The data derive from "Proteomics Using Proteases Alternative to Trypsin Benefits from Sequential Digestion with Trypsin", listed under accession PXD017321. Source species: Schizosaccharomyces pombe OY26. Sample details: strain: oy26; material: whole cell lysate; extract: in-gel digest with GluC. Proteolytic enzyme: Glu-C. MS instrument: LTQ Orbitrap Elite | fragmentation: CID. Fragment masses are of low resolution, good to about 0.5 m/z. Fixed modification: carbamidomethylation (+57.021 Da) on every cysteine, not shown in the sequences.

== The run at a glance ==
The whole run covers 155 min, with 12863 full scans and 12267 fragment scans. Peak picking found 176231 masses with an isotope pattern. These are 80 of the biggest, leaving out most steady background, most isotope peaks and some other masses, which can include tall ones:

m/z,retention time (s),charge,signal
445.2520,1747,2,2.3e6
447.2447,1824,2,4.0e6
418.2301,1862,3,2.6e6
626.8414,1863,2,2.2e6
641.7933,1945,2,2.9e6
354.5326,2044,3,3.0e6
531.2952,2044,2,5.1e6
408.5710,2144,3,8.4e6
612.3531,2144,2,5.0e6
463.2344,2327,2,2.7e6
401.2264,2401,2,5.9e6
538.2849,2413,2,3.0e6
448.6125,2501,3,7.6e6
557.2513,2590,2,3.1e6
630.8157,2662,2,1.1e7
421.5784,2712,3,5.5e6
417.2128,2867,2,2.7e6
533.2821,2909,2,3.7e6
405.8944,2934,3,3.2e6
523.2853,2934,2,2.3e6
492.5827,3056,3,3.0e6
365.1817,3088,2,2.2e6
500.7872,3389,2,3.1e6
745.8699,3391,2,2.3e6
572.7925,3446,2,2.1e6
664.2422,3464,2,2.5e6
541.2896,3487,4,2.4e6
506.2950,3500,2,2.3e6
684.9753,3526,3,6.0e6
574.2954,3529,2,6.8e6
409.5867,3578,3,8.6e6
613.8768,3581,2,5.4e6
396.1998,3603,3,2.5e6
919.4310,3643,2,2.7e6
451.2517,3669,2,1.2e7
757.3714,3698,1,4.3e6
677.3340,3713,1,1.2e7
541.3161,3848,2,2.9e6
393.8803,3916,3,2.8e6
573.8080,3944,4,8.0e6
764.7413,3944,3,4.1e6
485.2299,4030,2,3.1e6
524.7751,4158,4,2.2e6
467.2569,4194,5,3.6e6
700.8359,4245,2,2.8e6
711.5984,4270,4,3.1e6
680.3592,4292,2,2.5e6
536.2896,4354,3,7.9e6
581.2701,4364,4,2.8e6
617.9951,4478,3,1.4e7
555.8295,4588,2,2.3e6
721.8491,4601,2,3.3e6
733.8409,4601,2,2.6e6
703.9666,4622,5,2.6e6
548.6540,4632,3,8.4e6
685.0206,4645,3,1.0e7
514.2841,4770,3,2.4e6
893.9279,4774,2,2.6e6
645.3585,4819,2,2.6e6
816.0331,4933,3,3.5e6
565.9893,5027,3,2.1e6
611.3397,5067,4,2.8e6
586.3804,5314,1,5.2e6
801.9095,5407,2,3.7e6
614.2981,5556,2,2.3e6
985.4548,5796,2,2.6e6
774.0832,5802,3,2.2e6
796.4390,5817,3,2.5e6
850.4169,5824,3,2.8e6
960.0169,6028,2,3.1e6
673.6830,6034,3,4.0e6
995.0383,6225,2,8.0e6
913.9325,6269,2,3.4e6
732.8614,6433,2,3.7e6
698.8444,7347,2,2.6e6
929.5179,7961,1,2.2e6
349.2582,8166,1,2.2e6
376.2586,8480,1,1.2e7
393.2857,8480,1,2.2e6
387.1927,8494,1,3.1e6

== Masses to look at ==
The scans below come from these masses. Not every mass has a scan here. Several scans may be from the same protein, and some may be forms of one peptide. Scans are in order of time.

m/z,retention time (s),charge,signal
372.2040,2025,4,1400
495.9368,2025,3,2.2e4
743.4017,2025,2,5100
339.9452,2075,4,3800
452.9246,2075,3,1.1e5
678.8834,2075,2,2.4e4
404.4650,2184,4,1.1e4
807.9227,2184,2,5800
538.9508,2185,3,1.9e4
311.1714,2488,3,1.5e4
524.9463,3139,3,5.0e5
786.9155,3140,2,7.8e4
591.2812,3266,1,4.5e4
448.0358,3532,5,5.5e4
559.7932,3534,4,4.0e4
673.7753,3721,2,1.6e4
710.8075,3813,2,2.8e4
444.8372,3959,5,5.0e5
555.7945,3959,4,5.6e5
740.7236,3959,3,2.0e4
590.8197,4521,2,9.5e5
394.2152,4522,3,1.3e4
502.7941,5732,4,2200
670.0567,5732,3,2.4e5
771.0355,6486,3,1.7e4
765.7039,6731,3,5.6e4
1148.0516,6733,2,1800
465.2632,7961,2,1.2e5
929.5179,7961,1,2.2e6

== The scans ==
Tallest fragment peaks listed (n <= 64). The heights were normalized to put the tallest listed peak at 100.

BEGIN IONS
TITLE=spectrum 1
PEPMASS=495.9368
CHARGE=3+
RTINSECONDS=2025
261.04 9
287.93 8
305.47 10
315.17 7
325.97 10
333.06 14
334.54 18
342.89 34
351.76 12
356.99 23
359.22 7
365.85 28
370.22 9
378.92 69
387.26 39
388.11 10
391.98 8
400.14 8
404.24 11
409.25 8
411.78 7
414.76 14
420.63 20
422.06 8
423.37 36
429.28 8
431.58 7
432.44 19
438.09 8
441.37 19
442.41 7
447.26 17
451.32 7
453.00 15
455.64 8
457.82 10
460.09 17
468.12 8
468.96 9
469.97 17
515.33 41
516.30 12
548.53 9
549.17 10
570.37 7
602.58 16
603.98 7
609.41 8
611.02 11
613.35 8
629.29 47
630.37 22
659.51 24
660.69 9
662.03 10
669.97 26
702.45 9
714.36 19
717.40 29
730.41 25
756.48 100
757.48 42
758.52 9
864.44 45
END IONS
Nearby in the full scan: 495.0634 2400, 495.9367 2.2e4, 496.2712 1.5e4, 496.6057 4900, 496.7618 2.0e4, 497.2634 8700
Candidate sequences:
#1 RMVQNTPGKRVAE 99%
Fragment annotation: 659.51 -> y6+, 756.48 -> y7+, 378.92 -> y7++, 429.28 -> y8++, 387.26 -> b3+, 515.33 -> b4+, 629.29 -> b5+, 315.17 -> b5++, 730.41 -> b6+, 365.85 -> b6++, 423.37 -> b11+++, 669.97 -> b12++, 359.22 -> a3+, 388.11 -> b3+ M+1, 516.30 -> b4+ M+1, 630.37 -> b5+ M+1, 660.69 -> y6+ M+1, 757.48 -> y7+ M+1

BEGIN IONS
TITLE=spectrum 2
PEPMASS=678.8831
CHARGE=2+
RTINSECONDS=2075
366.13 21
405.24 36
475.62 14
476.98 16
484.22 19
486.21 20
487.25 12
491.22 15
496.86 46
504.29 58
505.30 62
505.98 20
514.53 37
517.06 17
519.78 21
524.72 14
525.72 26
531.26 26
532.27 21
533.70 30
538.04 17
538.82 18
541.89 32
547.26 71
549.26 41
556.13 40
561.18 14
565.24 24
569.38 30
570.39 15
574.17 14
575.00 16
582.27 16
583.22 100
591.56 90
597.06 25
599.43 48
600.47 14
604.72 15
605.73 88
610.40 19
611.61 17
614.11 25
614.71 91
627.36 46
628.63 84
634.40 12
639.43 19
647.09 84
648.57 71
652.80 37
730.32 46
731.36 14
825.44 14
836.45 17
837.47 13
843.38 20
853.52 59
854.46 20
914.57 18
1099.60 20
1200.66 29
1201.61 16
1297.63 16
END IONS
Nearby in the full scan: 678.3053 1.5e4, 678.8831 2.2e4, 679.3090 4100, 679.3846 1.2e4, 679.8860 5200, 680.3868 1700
Candidate sequences:
#1 RTGKALPERTVE 99%
Fragment annotation: 504.29 -> y4+, 730.32 -> y6+, 843.38 -> y7+, 914.57 -> y8+, 1099.60 -> y10+, 1200.66 -> y11+, 627.36 -> b6+, 853.52 -> b8+, 505.30 -> b9++, 610.40 -> b6-NH3+, 836.45 -> b8-NH3+, 731.36 -> y6+ M+1, 854.46 -> b8+ M+1, 1201.61 -> y11+ M+1

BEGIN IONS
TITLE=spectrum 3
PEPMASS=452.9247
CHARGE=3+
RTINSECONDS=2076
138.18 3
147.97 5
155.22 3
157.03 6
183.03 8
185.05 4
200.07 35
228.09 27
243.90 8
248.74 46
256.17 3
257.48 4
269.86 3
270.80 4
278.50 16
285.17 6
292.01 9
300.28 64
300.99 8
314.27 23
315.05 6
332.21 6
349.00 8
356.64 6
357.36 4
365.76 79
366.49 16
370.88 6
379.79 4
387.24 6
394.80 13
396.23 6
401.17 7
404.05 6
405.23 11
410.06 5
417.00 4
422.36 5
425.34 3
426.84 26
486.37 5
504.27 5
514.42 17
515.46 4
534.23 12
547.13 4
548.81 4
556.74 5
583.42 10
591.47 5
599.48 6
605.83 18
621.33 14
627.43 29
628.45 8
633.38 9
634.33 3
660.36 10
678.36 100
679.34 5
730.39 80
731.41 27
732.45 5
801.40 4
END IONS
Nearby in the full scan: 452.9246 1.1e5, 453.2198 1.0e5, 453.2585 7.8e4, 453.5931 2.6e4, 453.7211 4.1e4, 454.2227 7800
Same neutral mass as scan 2, at another charge and at about the same time. Recurring here: that scan's b6+, y4+ and y6+.
Candidate sequences:
#1 RTGKALPERTVE 99%
Fragment annotation: 147.97 -> y1+, 504.27 -> y4+, 633.38 -> y5+, 730.39 -> y6+, 365.76 -> y6++, 422.36 -> y7++, 514.42 -> b5+, 627.43 -> b6+, 314.27 -> b6++, 605.83 -> b11++, 425.34 -> b4-H2O+, 515.46 -> b5+ M+1, 628.45 -> b6+ M+1, 634.33 -> y5+ M+1, 731.41 -> y6+ M+1

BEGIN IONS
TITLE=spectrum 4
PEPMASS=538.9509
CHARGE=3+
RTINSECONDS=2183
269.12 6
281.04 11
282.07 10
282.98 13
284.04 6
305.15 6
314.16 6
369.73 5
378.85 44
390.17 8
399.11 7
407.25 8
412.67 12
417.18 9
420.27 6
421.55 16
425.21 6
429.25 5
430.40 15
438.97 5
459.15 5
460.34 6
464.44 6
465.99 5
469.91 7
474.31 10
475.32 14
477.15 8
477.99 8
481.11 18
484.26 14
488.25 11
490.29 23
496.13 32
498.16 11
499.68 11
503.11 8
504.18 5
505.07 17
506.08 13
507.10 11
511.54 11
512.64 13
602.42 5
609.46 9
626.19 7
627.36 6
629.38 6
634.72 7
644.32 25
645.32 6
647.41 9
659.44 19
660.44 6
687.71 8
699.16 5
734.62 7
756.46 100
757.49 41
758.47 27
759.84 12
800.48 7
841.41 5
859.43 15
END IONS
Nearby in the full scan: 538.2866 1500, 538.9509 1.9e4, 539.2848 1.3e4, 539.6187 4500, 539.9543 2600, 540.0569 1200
Relative to scan 1, this peptide measures about 129.04 Da heavier. Recurring here: scan 1's y6+, y7+, y7++ and y8++. Moved by the same mass, divided by the ion's charge: that scan's b4+ to 644.32 (b5+ here), b6+ to 859.43 (b7+ here), b6++ to 430.40 (b7++ here).
Candidate sequences:
#1 ERMVQNTPGKRVAE 99%
Fragment annotation: 474.31 -> y4+, 602.42 -> y5+, 659.44 -> y6+, 756.46 -> y7+, 378.85 -> y7++, 429.25 -> y8++, 496.13 -> y13+++, 417.18 -> b3+, 644.32 -> b5+, 859.43 -> b7+, 430.40 -> b7++, 269.12 -> b2-NH3+, 841.41 -> b7-H2O+, 488.25 -> a4+, 645.32 -> b5+ M+1, 660.44 -> y6+ M+1, 757.49 -> y7+ M+1

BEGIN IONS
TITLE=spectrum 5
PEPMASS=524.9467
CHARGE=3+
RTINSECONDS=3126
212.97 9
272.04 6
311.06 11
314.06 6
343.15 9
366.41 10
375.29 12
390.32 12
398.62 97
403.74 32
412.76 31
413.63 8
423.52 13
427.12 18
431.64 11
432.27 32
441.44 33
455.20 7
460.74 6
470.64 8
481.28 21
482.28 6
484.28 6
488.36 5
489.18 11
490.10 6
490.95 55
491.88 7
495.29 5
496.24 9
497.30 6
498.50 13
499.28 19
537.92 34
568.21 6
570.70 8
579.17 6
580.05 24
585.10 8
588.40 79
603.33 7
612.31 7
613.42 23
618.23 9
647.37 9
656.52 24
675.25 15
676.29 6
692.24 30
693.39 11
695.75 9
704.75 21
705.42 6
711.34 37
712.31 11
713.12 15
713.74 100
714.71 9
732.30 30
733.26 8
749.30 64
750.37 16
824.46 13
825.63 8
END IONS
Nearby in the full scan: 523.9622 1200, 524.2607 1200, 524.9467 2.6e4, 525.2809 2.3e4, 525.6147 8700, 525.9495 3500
Candidate sequences:
#1 GKVLTPDLGGKSGTNE 99%
Fragment annotation: 692.24 -> y7+, 749.30 -> y8+, 375.29 -> y8++, 431.64 -> y9++, 537.92 -> y11++, 588.40 -> y12++, 499.28 -> b5+, 711.34 -> b7+, 824.46 -> b8+, 412.76 -> b8++, 441.44 -> b9++, 656.52 -> b14++, 713.74 -> b15++, 618.23 -> y6-NH3+, 675.25 -> y7-NH3+, 481.28 -> b5-H2O+, 403.74 -> b8-H2O++, 460.74 -> b10-H2O++, 647.37 -> b14-H2O++, 489.18 -> y10++ or y5-H2O+, 676.29 -> y7-NH3+ M+1, 712.31 -> b7+ M+1, 750.37 -> y8+ M+1, 825.63 -> b8+ M+1

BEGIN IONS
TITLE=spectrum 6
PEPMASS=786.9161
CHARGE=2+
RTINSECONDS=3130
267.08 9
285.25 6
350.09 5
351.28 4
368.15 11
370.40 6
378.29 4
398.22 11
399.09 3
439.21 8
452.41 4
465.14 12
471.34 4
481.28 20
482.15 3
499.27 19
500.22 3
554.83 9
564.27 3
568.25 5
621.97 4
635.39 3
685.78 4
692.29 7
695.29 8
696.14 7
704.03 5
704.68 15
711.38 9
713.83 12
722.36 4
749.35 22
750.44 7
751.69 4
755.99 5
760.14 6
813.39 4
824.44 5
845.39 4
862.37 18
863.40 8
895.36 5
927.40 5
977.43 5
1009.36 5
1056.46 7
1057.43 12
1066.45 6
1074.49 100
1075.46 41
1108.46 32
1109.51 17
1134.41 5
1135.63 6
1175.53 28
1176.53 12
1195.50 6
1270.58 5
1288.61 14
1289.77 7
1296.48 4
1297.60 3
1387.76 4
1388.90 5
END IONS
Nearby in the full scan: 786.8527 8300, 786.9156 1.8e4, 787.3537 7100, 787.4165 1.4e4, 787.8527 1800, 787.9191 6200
Same neutral mass as scan 5, in a different charge state and at about the same time. The peaks in common include that scan's b5+, b7+, b8+, b15++, y7+ and y8+.
Candidate sequences:
#1 GKVLTPDLGGKSGTNE 99%
Fragment annotation: 635.39 -> y6+, 692.29 -> y7+, 749.35 -> y8+, 862.37 -> y9+, 977.43 -> y10+, 1074.49 -> y11+, 1175.53 -> y12+, 1288.61 -> y13+, 1387.76 -> y14+, 285.25 -> b3+, 398.22 -> b4+, 499.27 -> b5+, 711.38 -> b7+, 824.44 -> b8+, 1066.45 -> b11+, 713.83 -> b15++, 845.39 -> y9-NH3+, 1056.46 -> y11-H2O+, 1057.43 -> y11-NH3+, 1270.58 -> y13-H2O+, 267.08 -> b3-H2O+, 481.28 -> b5-H2O+, 1135.63 -> b12-H2O+, 370.40 -> a4+, 471.34 -> a5+, 399.09 -> b4+ M+1, 482.15 -> b5-H2O+ M+1, 500.22 -> b5+ M+1, 750.44 -> y8+ M+1, 863.40 -> y9+ M+1, 1075.46 -> y11+ M+1, 1176.53 -> y12+ M+1, 1289.77 -> y13+ M+1, 1388.90 -> y14+ M+1

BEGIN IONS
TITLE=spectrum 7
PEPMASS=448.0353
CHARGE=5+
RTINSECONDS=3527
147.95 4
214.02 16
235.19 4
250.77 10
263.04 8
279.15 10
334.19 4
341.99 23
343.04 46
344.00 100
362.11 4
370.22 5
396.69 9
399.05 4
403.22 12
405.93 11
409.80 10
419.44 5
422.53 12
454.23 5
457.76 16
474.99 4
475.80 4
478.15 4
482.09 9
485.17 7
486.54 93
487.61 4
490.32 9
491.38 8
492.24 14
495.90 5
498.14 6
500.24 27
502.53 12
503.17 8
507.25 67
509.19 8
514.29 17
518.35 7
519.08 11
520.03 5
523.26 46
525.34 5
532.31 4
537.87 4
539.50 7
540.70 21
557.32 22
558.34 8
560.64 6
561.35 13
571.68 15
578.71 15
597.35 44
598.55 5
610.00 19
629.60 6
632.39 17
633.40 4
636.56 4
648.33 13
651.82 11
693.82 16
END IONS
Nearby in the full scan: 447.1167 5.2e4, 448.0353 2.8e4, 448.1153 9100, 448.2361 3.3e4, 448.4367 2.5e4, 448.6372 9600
Candidate sequences:
#1 FM[+15.9949]DDTSRSIIRNVKGPVRE 98%
Fragment annotation: 403.22 -> y3+, 500.24 -> y4+, 250.77 -> y4++, 557.32 -> y5+, 279.15 -> y5++, 610.00 -> y16+++, 648.33 -> y17+++, 525.34 -> b4+, 507.25 -> b4-H2O+, 558.34 -> y5+ M+1

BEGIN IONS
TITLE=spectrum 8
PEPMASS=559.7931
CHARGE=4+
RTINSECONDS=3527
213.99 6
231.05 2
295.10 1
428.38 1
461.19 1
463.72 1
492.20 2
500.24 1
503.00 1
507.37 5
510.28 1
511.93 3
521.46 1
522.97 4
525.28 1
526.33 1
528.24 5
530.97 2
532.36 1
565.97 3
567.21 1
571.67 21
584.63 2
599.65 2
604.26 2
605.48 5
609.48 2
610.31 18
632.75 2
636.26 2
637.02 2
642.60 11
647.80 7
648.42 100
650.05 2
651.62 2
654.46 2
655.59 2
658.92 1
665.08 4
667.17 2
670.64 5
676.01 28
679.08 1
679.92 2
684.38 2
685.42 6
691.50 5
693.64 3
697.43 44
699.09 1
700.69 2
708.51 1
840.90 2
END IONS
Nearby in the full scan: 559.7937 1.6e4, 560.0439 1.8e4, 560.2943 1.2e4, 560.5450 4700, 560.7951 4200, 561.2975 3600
Candidate sequences:
#1 FM[+15.9949]DDTSRSIIRNVKGPVRE 99%
Fragment annotation: 685.42 -> y6+, 584.63 -> y10++, 571.67 -> y15+++, 648.42 -> y17+++, 697.43 -> y18+++ or b18+++

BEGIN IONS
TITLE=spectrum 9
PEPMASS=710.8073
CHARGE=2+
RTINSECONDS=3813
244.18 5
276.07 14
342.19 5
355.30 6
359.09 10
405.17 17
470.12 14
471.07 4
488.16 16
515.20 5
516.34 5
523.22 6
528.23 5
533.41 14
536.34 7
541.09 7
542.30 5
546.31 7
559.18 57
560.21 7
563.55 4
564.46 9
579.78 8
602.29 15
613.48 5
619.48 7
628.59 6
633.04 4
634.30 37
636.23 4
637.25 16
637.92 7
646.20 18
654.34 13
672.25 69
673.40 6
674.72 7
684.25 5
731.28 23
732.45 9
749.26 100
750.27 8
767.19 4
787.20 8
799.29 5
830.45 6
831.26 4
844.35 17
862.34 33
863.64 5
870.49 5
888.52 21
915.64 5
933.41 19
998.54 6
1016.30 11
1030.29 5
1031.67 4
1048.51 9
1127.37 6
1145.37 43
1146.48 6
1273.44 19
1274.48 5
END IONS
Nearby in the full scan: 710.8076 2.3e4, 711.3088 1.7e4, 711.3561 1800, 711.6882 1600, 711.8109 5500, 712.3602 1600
Candidate sequences:
#1 [+42.0106]-SDQDALDTQEKE 99%
Fragment annotation: 276.07 -> y2+, 405.17 -> y3+, 533.41 -> y4+, 634.30 -> y5+, 749.26 -> y6+, 862.34 -> y7+, 933.41 -> y8+, 1048.51 -> y9+, 646.20 -> y11++, 488.16 -> b4+, 559.18 -> b5+, 672.25 -> b6+, 787.20 -> b7+, 888.52 -> b8+, 1016.30 -> b9+, 1145.37 -> b10+, 1273.44 -> b11+, 515.20 -> y4-H2O+, 731.28 -> y6-H2O+, 844.35 -> y7-H2O+, 579.78 -> y10-H2O++, 470.12 -> b4-H2O+, 541.09 -> b5-H2O+, 654.34 -> b6-H2O+, 1127.37 -> b10-H2O+, 637.25 -> b11++ or y11-H2O++, 560.21 -> b5+ M+1, 673.40 -> b6+ M+1, 732.45 -> y6-H2O+ M+1, 750.27 -> y6+ M+1, 1146.48 -> b10+ M+1

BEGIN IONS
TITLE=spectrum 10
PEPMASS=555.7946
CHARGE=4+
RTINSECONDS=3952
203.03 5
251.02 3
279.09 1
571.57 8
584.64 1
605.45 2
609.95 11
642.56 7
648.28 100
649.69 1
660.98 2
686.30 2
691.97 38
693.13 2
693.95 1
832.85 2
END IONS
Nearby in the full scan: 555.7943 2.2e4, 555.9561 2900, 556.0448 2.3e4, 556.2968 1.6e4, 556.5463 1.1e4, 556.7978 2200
Candidate sequences:
#1 FMDDTSRSIIRNVKGPVRE 90%
Fragment annotation: 571.57 -> y15+++, 609.95 -> y16+++, 648.28 -> y17+++, 279.09 -> b2+, 691.97 -> y18+++ or b18+++

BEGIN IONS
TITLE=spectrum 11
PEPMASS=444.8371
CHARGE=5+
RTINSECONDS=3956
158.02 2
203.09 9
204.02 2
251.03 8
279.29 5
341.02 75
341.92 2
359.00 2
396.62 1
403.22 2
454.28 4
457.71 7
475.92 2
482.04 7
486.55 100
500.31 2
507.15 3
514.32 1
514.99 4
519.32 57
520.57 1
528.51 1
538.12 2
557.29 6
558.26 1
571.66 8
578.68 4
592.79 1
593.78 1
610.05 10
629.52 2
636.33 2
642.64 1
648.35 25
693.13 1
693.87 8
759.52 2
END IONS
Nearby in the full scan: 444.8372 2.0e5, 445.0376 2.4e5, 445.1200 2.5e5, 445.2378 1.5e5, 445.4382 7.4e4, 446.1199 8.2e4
Relative to scan 7, this peptide measures about 15.99 Da lighter. Shared peaks include scan 7's y3+, y4+, y5+ and y17+++.
Candidate sequences:
#1 FMDDTSRSIIRNVKGPVRE 90%
Fragment annotation: 403.22 -> y3+, 500.31 -> y4+, 557.29 -> y5+, 648.35 -> y17+++, 759.52 -> b13-H2O++, 610.05 -> y16+++ or b5+, 558.26 -> y5+ M+1

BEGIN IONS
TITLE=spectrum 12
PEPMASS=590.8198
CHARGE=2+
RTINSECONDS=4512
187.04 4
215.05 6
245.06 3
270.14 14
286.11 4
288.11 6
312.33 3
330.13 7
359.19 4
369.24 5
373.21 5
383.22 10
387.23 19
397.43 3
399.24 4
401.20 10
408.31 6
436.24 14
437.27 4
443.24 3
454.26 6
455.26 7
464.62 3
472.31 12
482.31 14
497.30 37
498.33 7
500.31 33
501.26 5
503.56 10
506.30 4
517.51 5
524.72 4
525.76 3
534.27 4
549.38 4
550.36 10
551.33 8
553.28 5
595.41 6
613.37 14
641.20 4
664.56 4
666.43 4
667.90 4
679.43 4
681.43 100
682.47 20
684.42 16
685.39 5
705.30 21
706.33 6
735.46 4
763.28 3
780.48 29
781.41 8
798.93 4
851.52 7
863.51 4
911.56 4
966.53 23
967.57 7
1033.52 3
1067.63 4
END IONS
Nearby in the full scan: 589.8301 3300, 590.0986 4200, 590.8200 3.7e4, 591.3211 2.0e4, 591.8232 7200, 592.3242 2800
Candidate sequences:
#1 ITDAVLANIHN 99%
Fragment annotation: 270.14 -> y2+, 497.30 -> y4+, 681.43 -> y6+, 780.48 -> y7+, 851.52 -> y8+, 966.53 -> y9+, 1067.63 -> y10+, 534.27 -> y10++, 330.13 -> b3+, 401.20 -> b4+, 500.31 -> b5+, 613.37 -> b6+, 684.42 -> b7+, 911.56 -> b9+, 312.33 -> b3-H2O+, 482.31 -> b5-H2O+, 595.41 -> b6-H2O+, 666.43 -> b7-H2O+, 373.21 -> a4+, 472.31 -> a5+, 383.22 -> y3+ or b4-H2O+, 498.33 -> y4+ M+1, 501.26 -> b5+ M+1, 682.47 -> y6+ M+1, 685.39 -> b7+ M+1, 967.57 -> y9+ M+1

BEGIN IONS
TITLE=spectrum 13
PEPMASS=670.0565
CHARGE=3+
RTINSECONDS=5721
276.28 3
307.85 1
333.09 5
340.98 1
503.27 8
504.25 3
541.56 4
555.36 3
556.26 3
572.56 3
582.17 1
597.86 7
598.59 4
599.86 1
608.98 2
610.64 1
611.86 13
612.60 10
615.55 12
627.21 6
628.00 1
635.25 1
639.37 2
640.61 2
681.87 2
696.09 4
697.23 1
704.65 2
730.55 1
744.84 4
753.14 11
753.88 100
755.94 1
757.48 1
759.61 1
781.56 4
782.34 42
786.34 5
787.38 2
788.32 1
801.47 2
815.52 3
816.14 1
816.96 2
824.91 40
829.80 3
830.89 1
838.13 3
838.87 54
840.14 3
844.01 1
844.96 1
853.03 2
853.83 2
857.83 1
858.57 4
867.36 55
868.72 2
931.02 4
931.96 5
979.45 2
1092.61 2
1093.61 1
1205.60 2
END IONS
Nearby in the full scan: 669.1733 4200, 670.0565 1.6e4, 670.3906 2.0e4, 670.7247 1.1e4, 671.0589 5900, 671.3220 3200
Candidate sequences:
#1 [+42.0106]-SATRRIVLGLIPADGIGKE 99%
Fragment annotation: 276.28 -> y2+, 333.09 -> y3+, 503.27 -> y5+, 786.34 -> y8+, 853.83 -> y16++, 627.21 -> y18+++, 555.36 -> b10++, 611.86 -> b11++, 696.09 -> b13++, 753.88 -> b14++, 782.34 -> b15++, 838.87 -> b16++, 867.36 -> b17++, 504.25 -> y5+ M+1, 787.38 -> y8+ M+1

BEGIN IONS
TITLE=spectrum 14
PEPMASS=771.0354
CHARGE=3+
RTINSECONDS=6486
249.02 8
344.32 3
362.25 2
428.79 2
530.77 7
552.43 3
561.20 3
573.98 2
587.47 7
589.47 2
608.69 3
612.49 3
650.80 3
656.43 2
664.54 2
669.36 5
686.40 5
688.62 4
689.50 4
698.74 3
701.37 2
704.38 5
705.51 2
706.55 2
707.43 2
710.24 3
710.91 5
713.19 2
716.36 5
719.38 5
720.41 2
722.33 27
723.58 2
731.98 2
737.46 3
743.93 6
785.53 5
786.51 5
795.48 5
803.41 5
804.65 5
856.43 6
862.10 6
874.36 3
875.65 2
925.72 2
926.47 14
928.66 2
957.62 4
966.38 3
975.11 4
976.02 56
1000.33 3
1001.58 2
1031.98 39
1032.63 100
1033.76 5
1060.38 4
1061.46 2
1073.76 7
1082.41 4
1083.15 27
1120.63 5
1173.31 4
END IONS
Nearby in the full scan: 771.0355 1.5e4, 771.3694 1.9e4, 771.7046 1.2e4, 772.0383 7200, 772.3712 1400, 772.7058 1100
Candidate sequences:
#1 FM[+15.9949]GHQDAAADIYTAVDKVLTE 98%
Fragment annotation: 249.02 -> y2+, 362.25 -> y3+, 589.47 -> y5+, 704.38 -> y6+, 1060.38 -> b10+, 530.77 -> b10++, 1031.98 -> b19++, 686.40 -> y6-H2O+, 722.33 -> y20+++ or b20+++, 705.51 -> y6+ M+1, 1061.46 -> b10+ M+1

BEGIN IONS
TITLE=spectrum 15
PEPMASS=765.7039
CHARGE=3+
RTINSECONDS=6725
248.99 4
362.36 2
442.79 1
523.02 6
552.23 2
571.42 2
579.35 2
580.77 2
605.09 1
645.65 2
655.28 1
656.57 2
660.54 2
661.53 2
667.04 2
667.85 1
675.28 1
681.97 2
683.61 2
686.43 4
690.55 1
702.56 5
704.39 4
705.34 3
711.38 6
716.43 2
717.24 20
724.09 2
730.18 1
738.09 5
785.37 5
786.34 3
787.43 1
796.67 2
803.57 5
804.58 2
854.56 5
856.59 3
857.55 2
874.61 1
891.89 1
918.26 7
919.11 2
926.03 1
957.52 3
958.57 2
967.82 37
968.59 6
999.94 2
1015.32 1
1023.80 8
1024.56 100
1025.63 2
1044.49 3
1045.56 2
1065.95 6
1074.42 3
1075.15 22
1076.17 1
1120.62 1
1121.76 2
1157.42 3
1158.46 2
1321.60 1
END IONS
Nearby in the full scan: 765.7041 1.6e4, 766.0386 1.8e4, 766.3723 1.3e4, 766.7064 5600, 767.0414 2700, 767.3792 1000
Compared with scan 14, the neutral mass is about 15.99 Da lighter. Shared peaks include scan 14's y2+, y3+ and y6+. Shifted by that mass, divided by the ion's charge: that scan's b10+ to 1044.49, b10++ to 523.02.
Candidate sequences:
#1 FMGHQDAAADIYTAVDKVLTE 99%
Fragment annotation: 248.99 -> y2+, 362.36 -> y3+, 704.39 -> y6+, 803.57 -> y7+, 716.43 -> b6+, 1044.49 -> b10+, 523.02 -> b10++, 1157.42 -> b11+, 579.35 -> b11++, 796.67 -> b15++, 918.26 -> b17++, 967.82 -> b18++, 686.43 -> y6-H2O+, 785.37 -> y7-H2O+, 856.59 -> y8-H2O+, 957.52 -> y9-H2O+, 804.58 -> y7+ M+1, 958.57 -> y9-H2O+ M+1, 1045.56 -> b10+ M+1, 1158.46 -> b11+ M+1

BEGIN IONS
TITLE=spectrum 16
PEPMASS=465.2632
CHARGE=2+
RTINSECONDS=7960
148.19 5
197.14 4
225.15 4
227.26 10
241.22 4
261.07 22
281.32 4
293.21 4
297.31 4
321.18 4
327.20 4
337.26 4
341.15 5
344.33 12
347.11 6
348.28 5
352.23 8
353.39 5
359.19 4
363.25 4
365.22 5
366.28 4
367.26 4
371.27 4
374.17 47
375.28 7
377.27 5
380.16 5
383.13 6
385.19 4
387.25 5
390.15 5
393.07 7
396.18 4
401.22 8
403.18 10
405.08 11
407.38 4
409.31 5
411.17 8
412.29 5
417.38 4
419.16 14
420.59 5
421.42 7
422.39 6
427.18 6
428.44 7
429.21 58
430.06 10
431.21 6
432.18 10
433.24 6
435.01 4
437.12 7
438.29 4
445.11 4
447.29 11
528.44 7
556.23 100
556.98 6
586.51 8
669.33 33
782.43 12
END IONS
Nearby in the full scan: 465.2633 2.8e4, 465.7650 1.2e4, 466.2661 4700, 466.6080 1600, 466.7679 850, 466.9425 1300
Candidate sequences:
#1 DDILVLLE 99%
Fragment annotation: 261.07 -> y2+, 374.17 -> y3+, 556.23 -> b5+, 669.33 -> b6+, 782.43 -> b7+, 429.21 -> a4+, 375.28 -> y3+ M+1

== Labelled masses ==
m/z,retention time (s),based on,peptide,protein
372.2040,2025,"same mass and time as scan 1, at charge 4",RMVQNTPGKRVAE,lys12
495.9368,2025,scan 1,RMVQNTPGKRVAE,lys12
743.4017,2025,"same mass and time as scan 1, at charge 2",RMVQNTPGKRVAE,lys12
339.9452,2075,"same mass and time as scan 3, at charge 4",RTGKALPERTVE,lys12
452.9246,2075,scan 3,RTGKALPERTVE,lys12
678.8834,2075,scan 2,RTGKALPERTVE,lys12
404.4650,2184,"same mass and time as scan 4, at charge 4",ERMVQNTPGKRVAE,lys12
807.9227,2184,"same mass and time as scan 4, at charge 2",ERMVQNTPGKRVAE,lys12
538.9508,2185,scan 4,ERMVQNTPGKRVAE,lys12
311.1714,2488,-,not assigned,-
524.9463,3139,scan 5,GKVLTPDLGGKSGTNE,lys12
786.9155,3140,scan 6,GKVLTPDLGGKSGTNE,lys12
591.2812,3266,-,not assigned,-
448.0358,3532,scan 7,FM[+15.9949]DDTSRSIIRNVKGPVRE,rps2801
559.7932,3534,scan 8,FM[+15.9949]DDTSRSIIRNVKGPVRE,rps2801
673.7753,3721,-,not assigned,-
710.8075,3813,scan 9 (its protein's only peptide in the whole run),[+42.0106]-SDQDALDTQEKE,pab2 (rests on one peptide)
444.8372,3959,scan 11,FMDDTSRSIIRNVKGPVRE,rps2801
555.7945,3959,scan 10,FMDDTSRSIIRNVKGPVRE,rps2801
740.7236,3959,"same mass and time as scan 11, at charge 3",FMDDTSRSIIRNVKGPVRE,rps2801
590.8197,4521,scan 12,ITDAVLANIHN,lys12
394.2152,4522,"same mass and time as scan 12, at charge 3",ITDAVLANIHN,lys12
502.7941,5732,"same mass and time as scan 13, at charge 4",[+42.0106]-SATRRIVLGLIPADGIGKE,lys12
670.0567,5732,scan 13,[+42.0106]-SATRRIVLGLIPADGIGKE,lys12
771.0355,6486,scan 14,FM[+15.9949]GHQDAAADIYTAVDKVLTE,lys12
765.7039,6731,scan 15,FMGHQDAAADIYTAVDKVLTE,lys12
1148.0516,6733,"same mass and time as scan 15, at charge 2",FMGHQDAAADIYTAVDKVLTE,lys12
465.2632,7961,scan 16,DDILVLLE,rps2801
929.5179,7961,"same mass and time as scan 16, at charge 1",DDILVLLE,rps2801

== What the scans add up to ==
- Scans 1, 2, 3, 4, 5, 6, 12, 13, 14 and 15: 7 peptides of Homoisocitrate dehydrogenase (lys12, O14104). These scans cover residues 2-20, 54-65, 137-150 and 315-362 of its 362 residues.
- Scans 7, 8, 10, 11 and 16: 2 peptides of Small ribosomal subunit protein eS28A (rps2801, P0CT79). These scans cover residues 33-59 of its 68 residues.